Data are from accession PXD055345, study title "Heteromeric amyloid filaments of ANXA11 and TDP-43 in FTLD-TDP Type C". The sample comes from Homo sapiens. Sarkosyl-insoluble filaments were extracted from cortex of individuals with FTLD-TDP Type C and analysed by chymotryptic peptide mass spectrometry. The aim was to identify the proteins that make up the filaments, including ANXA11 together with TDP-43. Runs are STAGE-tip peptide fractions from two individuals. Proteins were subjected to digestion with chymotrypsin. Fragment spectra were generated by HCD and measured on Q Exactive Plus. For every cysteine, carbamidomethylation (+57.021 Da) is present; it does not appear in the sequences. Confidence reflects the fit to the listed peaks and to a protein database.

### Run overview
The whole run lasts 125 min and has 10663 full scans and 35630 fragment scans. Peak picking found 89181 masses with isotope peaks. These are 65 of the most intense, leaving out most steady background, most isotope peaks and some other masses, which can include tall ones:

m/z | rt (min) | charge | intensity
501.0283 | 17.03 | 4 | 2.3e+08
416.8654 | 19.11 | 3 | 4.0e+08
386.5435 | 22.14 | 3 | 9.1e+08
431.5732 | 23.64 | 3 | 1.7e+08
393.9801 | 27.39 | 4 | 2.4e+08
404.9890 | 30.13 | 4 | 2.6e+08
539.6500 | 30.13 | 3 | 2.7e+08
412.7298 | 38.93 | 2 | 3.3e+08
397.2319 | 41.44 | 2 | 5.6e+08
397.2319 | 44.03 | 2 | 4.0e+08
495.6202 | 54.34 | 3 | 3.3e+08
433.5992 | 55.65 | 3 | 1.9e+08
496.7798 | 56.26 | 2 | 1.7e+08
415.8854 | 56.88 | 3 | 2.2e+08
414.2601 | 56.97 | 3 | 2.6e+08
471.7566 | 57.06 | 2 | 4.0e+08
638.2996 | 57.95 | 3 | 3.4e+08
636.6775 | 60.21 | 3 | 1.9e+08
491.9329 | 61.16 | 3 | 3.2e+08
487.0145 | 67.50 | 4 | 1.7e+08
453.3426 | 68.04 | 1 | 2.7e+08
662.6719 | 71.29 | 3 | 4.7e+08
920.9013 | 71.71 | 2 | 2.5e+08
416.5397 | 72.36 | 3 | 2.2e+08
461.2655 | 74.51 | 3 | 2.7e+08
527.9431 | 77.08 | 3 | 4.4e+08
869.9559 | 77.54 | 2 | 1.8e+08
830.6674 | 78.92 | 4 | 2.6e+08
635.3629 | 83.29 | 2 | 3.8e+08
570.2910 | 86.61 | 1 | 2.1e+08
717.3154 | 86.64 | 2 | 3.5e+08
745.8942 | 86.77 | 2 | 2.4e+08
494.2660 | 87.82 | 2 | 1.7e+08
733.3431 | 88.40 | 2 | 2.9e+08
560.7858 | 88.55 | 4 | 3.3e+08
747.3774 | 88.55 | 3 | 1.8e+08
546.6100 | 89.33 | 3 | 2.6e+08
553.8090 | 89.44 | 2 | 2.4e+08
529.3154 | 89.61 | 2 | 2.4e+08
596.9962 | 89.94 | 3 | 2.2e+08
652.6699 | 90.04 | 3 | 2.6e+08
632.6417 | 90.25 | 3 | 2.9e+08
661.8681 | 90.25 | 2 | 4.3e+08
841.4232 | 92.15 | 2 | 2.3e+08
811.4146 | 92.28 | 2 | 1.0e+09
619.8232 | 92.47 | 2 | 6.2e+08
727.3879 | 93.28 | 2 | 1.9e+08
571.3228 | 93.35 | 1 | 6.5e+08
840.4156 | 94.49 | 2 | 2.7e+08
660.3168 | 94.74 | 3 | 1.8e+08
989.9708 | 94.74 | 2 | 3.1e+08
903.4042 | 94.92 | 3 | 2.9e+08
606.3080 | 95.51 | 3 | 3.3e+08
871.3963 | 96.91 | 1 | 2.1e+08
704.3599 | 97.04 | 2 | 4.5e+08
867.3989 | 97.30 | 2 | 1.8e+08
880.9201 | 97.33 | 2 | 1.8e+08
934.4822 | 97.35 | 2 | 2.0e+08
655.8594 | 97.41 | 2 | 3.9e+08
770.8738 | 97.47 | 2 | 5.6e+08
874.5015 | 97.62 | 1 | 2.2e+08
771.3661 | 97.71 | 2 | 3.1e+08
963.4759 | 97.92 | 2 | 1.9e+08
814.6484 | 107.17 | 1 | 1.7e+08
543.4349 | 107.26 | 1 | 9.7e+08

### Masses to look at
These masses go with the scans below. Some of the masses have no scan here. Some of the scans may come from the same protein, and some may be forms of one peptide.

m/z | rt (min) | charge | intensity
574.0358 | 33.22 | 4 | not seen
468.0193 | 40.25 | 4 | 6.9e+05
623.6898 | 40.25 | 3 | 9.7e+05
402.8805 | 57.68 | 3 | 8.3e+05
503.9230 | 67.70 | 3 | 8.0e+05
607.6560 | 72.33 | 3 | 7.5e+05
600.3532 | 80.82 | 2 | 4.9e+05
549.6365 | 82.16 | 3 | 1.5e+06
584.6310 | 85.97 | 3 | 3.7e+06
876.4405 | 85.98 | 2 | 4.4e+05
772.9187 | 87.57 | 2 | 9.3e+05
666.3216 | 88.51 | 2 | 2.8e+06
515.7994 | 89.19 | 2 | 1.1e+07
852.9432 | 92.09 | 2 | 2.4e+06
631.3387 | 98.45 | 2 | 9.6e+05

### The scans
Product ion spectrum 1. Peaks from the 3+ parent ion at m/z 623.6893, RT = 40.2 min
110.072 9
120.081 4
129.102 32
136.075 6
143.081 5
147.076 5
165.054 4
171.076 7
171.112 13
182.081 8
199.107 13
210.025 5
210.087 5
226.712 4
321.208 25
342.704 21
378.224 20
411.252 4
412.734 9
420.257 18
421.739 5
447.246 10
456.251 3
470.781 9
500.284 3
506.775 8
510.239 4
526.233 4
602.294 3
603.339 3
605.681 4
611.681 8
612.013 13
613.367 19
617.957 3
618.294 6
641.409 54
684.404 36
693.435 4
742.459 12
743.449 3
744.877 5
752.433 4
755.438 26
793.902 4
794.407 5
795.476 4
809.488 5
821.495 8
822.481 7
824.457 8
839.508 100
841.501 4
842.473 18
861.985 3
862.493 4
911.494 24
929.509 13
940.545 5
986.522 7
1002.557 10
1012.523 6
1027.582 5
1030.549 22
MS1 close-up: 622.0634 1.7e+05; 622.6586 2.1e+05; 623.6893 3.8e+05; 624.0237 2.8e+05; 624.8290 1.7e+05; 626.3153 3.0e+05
Ranking:
* RIETIAASSTPTPIRKQ - confident
Matched peaks: 147.08 y1, 641.41 y5, 321.21 y5^2, 742.46 y6, 839.51 y7, 420.26 y7^2, 940.55 y8, 470.78 y8^2, 1027.58 y9, 500.28 b4, 613.37 b5, 684.40 b6, 342.70 b6^2, 755.44 b7, 378.22 b7^2, 842.47 b8, 421.74 b8^2, 929.51 b9, 1030.55 b10, 861.99 b16^2, 821.50 y7-H2O, 822.48 y7-NH3, 411.25 y7-H2O^2, 824.46 b8-H2O, 412.73 b8-H2O^2, 911.49 b9-H2O, 456.25 b9-H2O^2, 506.78 b10-H2O^2, 1002.56 a10, 143.08 int(AA), 171.11 int(TP-CO), 199.11 int(TP), 693.44 int(PTPIRK), 862.49 b16^2 iso1

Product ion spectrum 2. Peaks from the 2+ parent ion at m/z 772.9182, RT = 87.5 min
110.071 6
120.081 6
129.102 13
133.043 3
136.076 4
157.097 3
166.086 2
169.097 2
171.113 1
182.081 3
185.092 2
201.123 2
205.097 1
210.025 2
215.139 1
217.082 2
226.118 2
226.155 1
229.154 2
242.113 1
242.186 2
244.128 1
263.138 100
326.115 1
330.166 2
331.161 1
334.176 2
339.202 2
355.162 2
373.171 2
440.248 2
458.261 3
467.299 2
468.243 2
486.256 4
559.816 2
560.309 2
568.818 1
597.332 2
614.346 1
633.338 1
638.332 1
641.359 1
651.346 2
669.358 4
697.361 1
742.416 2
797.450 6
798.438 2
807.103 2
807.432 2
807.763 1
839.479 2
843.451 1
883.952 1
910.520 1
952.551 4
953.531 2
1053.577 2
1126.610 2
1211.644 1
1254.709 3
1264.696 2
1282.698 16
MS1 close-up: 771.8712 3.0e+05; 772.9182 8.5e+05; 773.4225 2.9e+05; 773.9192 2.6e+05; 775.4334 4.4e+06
Ranking:
* GVSELKPAGITTGAPF - confident
Matched peaks: 166.09 y1, 263.14 y2, 334.18 y3, 651.35 y13^2, 157.10 b2, 244.13 b3, 373.17 b4, 486.26 b5, 614.35 b6, 952.55 b10, 1053.58 b11, 1211.64 b13, 1282.70 b14, 226.12 b3-H2O, 355.16 b4-H2O, 468.24 b5-H2O, 597.33 b6-NH3, 568.82 b12-H2O^2, 1264.70 b14-H2O, 633.34 b14-NH3^2, 129.10 a2, 458.26 a5, 1254.71 a14, 169.10 int(PA), 171.11 int(GI), 215.14 int(IT), 217.08 int(SE), 226.16 int(KP), 242.19 int(LK), 330.17 int(SEL), 331.16 int(TTGA), 339.20 int(PAGI), 440.25 int(PAGIT), 120.08 Imm-F

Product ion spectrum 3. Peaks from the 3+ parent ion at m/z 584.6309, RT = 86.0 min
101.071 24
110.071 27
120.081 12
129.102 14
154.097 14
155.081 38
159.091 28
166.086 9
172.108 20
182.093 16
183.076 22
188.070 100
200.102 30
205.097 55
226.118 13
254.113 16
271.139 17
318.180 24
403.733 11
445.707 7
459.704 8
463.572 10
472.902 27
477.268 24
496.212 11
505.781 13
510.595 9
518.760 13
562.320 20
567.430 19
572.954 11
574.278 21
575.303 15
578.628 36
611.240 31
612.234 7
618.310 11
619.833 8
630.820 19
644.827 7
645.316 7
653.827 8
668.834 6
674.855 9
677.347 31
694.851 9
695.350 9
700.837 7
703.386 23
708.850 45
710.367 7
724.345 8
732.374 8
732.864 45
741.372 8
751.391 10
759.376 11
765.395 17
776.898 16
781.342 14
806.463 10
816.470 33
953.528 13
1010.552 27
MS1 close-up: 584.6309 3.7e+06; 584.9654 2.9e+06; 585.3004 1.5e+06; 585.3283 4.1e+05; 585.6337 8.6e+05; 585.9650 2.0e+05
Ranking:
* QAAQDDLGHLRTQLW - confident
Matched peaks: 205.10 y1, 318.18 y2, 703.39 y5, 816.47 y6, 953.53 y7, 477.27 y7^2, 1010.55 y8, 505.78 y8^2, 562.32 y9^2, 619.83 y10^2, 677.35 y11^2, 741.37 y12^2, 776.90 y13^2, 200.10 b2, 271.14 b3, 653.83 b12^2, 668.83 y11-NH3^2, 732.37 y12-H2O^2, 732.86 y12-NH3^2, 182.09 b2-H2O, 183.08 b2-NH3, 254.11 b3-NH3, 496.21 b5-H2O, 611.24 b6-H2O, 781.34 b8-H2O, 459.70 b9-H2O^2, 644.83 b12-H2O^2, 645.32 b12-NH3^2, 708.85 b13-H2O^2, 765.40 b14-H2O^2, 101.07 a1, 172.11 a2, 578.63 prec-H2O^3, 110.07 Imm-H, 159.09 Imm-W

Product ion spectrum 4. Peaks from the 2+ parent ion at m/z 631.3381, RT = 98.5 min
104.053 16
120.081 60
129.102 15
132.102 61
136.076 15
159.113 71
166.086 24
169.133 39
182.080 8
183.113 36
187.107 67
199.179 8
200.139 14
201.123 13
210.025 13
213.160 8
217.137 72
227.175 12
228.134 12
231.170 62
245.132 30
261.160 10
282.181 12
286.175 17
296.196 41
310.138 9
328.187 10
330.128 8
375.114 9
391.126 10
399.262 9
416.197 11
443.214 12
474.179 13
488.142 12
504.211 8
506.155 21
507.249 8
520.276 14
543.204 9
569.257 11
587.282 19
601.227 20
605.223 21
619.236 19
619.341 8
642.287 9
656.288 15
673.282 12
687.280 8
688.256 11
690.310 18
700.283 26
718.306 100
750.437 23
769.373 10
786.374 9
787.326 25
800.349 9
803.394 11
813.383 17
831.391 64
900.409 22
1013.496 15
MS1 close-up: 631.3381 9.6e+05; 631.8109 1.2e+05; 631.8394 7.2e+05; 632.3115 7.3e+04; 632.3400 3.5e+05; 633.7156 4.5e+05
Ranking:
* IMGSDDVLLSVL - confident
Matched peaks: 132.10 y1, 231.17 y2, 245.13 b2, 504.21 b5, 619.24 b6, 718.31 b7, 831.39 b8, 213.16 y2-H2O, 601.23 b6-H2O, 813.38 b8-H2O, 1013.50 b10-H2O, 217.14 a2, 690.31 a7, 803.39 a8, 328.19 int(DVL), 330.13 int(DDV), 375.11 int(GSDD), 391.13 int(MGSD), 443.21 int(DDVL), 104.05 Imm-M

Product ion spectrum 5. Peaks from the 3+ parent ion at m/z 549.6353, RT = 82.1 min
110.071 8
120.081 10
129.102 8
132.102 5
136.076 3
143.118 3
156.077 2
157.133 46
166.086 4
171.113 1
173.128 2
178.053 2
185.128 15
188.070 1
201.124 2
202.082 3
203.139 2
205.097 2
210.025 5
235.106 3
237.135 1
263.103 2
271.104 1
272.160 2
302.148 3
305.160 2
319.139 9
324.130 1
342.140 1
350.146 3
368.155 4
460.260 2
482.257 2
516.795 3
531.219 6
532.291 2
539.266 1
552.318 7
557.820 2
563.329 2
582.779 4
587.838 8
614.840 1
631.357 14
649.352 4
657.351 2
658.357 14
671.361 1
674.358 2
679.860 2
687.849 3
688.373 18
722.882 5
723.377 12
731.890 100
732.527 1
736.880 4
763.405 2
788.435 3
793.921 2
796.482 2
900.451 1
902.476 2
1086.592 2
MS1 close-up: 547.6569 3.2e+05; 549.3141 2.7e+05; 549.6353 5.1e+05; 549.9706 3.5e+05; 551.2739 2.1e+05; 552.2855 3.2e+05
Ranking:
* ALSNSAAIRAEIQRF - confident
Matched peaks: 166.09 y1, 563.33 y4, 763.41 y6, 460.26 y7^2, 516.80 y8^2, 552.32 y9^2, 587.84 y10^2, 631.36 y11^2, 688.37 y12^2, 731.89 y13^2, 788.44 y14^2, 185.13 b2, 272.16 b3, 305.16 y2-NH3, 674.36 y5-H2O, 902.48 y7-NH3, 1086.59 y9-NH3, 679.86 y12-NH3^2, 722.88 y13-H2O^2, 723.38 y13-NH3^2, 157.13 a2, 173.13 int(LS-CO), 201.12 int(LS), 202.08 int(SN), 120.08 Imm-F

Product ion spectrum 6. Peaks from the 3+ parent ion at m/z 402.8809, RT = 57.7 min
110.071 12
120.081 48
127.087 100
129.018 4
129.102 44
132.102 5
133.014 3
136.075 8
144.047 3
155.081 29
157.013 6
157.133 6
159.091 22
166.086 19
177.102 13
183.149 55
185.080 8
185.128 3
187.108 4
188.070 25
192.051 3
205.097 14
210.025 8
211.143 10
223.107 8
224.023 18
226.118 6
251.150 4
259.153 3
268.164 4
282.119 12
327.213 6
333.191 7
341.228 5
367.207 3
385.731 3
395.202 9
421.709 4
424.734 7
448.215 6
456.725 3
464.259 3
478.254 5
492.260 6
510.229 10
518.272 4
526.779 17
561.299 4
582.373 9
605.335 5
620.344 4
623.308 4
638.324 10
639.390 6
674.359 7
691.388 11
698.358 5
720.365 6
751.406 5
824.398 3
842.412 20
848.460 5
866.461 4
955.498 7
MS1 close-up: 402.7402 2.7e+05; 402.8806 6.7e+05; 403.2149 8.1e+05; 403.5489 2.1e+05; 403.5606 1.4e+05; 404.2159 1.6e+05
Ranking:
* GPPIGSHLDKW - confident
Matched peaks: 205.10 y1, 333.19 y2, 448.22 y3, 561.30 y4, 698.36 y5, 842.41 y7, 421.71 y7^2, 955.50 y8, 478.25 y8^2, 526.78 y9^2, 155.08 b2, 824.40 y7-H2O, 518.27 y9-NH3^2, 127.09 a2, 268.16 int(PIG), 282.12 int(GSH), 395.20 int(IGSH), 605.34 int(PIGSHL), 110.07 Imm-H, 159.09 Imm-W

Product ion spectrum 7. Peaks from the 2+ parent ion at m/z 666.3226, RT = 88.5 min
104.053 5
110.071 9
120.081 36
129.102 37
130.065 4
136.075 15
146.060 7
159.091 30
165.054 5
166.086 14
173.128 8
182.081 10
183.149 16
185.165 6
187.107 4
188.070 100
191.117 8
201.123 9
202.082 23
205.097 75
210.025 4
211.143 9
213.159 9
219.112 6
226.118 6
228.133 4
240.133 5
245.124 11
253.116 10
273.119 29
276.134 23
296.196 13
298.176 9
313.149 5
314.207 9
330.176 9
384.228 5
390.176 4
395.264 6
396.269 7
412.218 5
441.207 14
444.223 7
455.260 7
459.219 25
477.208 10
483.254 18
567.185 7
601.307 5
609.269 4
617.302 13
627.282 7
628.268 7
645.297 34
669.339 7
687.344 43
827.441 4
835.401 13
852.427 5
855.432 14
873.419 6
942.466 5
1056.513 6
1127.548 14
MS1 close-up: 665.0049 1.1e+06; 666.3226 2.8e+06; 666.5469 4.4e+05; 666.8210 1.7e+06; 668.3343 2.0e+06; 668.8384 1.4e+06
Ranking:
* SNKEWPISGGAW - confident
Matched peaks: 205.10 y1, 276.13 y2, 390.18 y4, 477.21 y5, 687.34 y7, 873.42 y8, 202.08 b2, 330.18 b3, 459.22 b4, 645.30 b5, 855.43 b7, 942.47 b8, 1056.51 b10, 1127.55 b11, 669.34 y7-H2O, 313.15 b3-NH3, 441.21 b4-H2O, 627.28 b5-H2O, 628.27 b5-NH3, 617.30 a5, 827.44 a7, 173.13 int(IS-CO), 183.15 int(PI-CO), 201.12 int(IS), 211.14 int(PI), 273.12 int(SGGA), 298.18 int(PIS), 412.22 int(PISGG), 444.22 int(KEW), 483.25 int(PISGGA), 159.09 Imm-W

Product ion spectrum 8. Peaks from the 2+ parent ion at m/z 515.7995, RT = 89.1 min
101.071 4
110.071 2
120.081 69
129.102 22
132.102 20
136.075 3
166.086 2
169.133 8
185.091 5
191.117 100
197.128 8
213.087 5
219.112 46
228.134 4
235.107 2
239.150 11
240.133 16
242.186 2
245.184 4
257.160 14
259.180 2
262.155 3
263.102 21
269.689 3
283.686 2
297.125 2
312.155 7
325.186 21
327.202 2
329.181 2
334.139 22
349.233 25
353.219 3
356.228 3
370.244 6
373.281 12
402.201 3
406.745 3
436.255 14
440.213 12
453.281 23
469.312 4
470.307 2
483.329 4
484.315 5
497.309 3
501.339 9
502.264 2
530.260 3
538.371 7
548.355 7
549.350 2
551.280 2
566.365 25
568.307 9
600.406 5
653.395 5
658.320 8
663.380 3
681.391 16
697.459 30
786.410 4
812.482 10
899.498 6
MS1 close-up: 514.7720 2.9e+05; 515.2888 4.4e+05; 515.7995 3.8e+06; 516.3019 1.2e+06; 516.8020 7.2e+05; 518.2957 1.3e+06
Ranking:
* AFDPVQKIL - confident
Matched peaks: 132.10 y1, 245.18 y2, 373.28 y3, 501.34 y4, 600.41 y5, 697.46 y6, 349.23 y6^2, 812.48 y7, 406.75 y7^2, 219.11 b2, 334.14 b3, 530.26 b5, 658.32 b6, 786.41 b7, 899.50 b8, 483.33 y4-H2O, 484.32 y4-NH3, 191.12 a2, 502.26 a5, 169.13 int(PV-CO), 185.09 int(DP-CO), 197.13 int(PV), 213.09 int(DP), 228.13 int(VQ), 235.11 int(FD-CO), 242.19 int(KI), 257.16 int(QK), 263.10 int(FD), 312.16 int(DPV), 325.19 int(PVQ), 356.23 int(VQK), 370.24 int(QKI), 440.21 int(DPVQ), 453.28 int(PVQK), 469.31 int(VQKI), 566.37 int(PVQKI), 101.07 Imm-Q, 120.08 Imm-F

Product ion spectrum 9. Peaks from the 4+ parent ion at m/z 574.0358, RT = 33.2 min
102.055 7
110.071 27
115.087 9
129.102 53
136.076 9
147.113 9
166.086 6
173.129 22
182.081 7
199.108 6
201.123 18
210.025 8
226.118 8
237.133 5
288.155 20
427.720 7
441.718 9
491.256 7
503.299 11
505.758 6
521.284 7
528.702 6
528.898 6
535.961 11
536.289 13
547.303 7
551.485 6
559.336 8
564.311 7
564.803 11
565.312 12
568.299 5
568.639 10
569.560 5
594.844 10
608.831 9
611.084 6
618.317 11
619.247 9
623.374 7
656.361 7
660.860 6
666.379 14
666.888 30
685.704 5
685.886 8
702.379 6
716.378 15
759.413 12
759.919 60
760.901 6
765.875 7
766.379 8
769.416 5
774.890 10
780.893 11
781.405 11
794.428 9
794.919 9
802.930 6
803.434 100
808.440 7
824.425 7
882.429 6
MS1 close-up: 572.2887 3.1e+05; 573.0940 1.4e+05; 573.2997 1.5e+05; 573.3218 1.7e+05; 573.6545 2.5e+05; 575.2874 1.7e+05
Ranking:
* RRKVVMNSSSASQEIGDHQY as its M+1 isotope - fairly confident
Matched peaks: 182.08 y1, 619.25 y5, 608.83 b11^2, 716.38 b13^2, 780.89 b14^2, 521.28 b9-NH3^2, 564.31 b10-H2O^2, 564.80 b10-NH3^2, 102.06 Imm-E, 110.07 Imm-H, 136.08 Imm-Y

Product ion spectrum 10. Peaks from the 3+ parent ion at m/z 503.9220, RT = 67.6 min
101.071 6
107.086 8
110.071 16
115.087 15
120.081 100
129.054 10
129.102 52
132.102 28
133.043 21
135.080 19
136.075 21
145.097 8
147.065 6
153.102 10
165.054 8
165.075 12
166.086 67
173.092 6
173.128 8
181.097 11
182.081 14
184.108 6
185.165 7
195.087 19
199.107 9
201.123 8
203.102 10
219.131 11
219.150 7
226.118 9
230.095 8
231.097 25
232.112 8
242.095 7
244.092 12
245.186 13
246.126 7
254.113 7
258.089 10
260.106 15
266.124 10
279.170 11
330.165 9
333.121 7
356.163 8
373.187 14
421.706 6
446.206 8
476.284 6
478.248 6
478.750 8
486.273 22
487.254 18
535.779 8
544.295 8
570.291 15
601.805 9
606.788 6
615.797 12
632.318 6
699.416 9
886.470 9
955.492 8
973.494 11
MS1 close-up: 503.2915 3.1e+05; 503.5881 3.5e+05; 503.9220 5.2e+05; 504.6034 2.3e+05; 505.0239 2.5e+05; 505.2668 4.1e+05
Ranking:
* ARKNDSTISPCLF as its M+1 isotope - fairly confident
Matched peaks: 166.09 y1, 279.17 y2, 886.47 b8, 973.49 b9, 487.25 b9^2, 535.78 b10^2, 615.80 b11^2, 955.49 b9-H2O, 478.25 b9-H2O^2, 478.75 b9-NH3^2, 606.79 b11-H2O^2, 120.08 Imm-F, 133.04 Imm-C(cam)

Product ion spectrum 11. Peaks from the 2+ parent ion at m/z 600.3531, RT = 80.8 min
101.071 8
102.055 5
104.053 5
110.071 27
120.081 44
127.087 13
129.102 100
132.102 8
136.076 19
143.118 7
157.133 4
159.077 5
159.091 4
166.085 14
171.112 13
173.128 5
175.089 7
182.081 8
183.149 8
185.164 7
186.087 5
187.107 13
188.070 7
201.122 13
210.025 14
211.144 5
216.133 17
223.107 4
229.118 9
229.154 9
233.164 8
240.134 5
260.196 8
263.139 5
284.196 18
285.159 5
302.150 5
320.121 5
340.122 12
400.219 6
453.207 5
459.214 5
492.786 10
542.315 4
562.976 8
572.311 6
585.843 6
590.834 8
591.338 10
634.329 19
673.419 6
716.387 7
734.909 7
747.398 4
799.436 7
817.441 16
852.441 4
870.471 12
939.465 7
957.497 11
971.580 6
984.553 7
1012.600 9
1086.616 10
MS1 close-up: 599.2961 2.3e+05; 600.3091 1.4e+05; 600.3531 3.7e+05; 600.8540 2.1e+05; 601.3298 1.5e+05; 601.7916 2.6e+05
Ranking:
* IDGQLVNTVKL - fairly confident
Matched peaks: 132.10 y1, 260.20 y2, 673.42 y6, 971.58 y9, 1086.62 y10, 229.12 b2, 201.12 a2, 591.34 prec-H2O^2, 101.07 Imm-Q

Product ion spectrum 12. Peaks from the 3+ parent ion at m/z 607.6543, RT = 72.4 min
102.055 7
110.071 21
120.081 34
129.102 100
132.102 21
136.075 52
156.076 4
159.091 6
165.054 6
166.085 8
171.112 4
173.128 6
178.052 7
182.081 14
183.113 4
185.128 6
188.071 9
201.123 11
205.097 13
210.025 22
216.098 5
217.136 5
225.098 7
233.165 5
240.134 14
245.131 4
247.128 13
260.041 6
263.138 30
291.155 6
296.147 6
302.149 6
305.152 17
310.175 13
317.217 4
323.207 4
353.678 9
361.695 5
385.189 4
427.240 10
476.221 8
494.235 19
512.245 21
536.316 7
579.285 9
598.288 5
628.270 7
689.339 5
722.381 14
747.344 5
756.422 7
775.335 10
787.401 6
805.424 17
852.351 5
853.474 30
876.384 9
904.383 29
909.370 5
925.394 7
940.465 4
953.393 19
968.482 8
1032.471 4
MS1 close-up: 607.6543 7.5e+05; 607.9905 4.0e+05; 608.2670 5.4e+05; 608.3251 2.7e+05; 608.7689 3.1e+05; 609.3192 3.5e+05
Ranking:
* HSVSTPPVYPPKNVADL - confident
Matched peaks: 132.10 y1, 247.13 y2, 756.42 y7, 853.47 y8, 427.24 y8^2, 225.10 b2, 512.25 b5, 305.15 b6^2, 353.68 b7^2, 805.42 b8, 968.48 b9, 494.24 b5-H2O, 296.15 b6-H2O^2, 787.40 b8-H2O, 323.21 int(PPK), 536.32 int(PPKNV), 110.07 Imm-H, 136.08 Imm-Y

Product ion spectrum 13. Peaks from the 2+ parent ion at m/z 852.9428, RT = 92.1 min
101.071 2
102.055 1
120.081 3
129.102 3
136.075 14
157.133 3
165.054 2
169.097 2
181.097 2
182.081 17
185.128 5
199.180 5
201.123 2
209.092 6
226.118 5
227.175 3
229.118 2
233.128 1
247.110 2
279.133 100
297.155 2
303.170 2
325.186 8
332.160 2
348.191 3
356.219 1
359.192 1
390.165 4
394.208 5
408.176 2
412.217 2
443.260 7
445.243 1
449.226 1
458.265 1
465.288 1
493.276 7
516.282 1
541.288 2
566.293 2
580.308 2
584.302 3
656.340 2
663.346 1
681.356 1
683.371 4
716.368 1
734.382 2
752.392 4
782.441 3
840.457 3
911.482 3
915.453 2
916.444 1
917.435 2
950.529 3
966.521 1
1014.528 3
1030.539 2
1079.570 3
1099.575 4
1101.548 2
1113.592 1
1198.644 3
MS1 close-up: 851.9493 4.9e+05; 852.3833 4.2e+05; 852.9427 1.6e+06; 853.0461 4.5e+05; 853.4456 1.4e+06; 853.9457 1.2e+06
Ranking:
* AIYPAPQVSTAVVEPY - confident
Matched peaks: 182.08 y1, 279.13 y2, 408.18 y3, 185.13 b2, 348.19 b3, 445.24 b4, 516.28 b5, 840.46 b8, 1099.58 b11, 1198.64 b12, 390.17 y3-H2O, 157.13 a2, 169.10 int(PA), 201.12 int(VE-CO), 226.12 int(PQ), 229.12 int(VE), 297.16 int(APQ), 325.19 int(PQV), 332.16 int(YPA), 359.19 int(VSTA), 394.21 int(PAPQ), 412.22 int(PQVS), 493.28 int(PAPQV), 580.31 int(PAPQVS), 584.30 int(PQVSTA), 101.07 Imm-Q, 102.06 Imm-E, 136.08 Imm-Y

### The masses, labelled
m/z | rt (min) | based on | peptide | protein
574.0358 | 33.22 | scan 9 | RRKVVMNSSSASQEIGDHQY as its M+1 isotope | STXBP5L
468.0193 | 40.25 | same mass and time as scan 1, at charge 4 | RIETIAASSTPTPIRKQ | AGAP3
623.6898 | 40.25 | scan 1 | RIETIAASSTPTPIRKQ | AGAP3
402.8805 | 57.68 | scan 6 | GPPIGSHLDKW | WDFY3
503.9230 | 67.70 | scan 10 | ARKNDSTISPCLF as its M+1 isotope | STXBP5L
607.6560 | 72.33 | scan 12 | HSVSTPPVYPPKNVADL | WDFY3
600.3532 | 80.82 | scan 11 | IDGQLVNTVKL | WDFY3
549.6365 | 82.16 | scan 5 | ALSNSAAIRAEIQRF | AGAP3
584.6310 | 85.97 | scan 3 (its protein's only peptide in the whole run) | QAAQDDLGHLRTQLW | RABEP1 (rests on one peptide)
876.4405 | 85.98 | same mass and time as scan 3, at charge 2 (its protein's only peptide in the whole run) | QAAQDDLGHLRTQLW | RABEP1 (rests on one peptide)
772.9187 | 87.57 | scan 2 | GVSELKPAGITTGAPF | WDFY3
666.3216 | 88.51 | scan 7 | SNKEWPISGGAW | STXBP5L
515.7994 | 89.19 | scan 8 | AFDPVQKIL | STXBP5L (or a close relative)
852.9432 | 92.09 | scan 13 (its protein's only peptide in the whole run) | AIYPAPQVSTAVVEPY | TUBA3C (or a close relative) (rests on one peptide)
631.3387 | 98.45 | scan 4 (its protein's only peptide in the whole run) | IMGSDDVLLSVL | STRN3 (rests on one peptide)

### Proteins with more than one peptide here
- Scans 1 and 5: 2 peptides of Arf-GAP with GTPase, ANK repeat and PH domain-containing protein 3 (AGAP3, Q96P47). These scans cover residues 26-40 and 315-331 of its 875 residues.
- Scans 2, 6, 11 and 12: 4 peptides of WD repeat and FYVE domain-containing protein 3 (WDFY3, Q8IZQ1). These scans cover residues 346-361, 814-830, 1214-1224 and 2359-2369 of its 3526 residues.
- Scans 7, 8, 9 and 10: 4 peptides of Syntaxin-binding protein 5-like (STXBP5L, Q9Y2K9). These scans cover residues 77-85, 442-453, 842-854 and 930-949 of its 1186 residues. 1 of the peptides could also come from a close relative.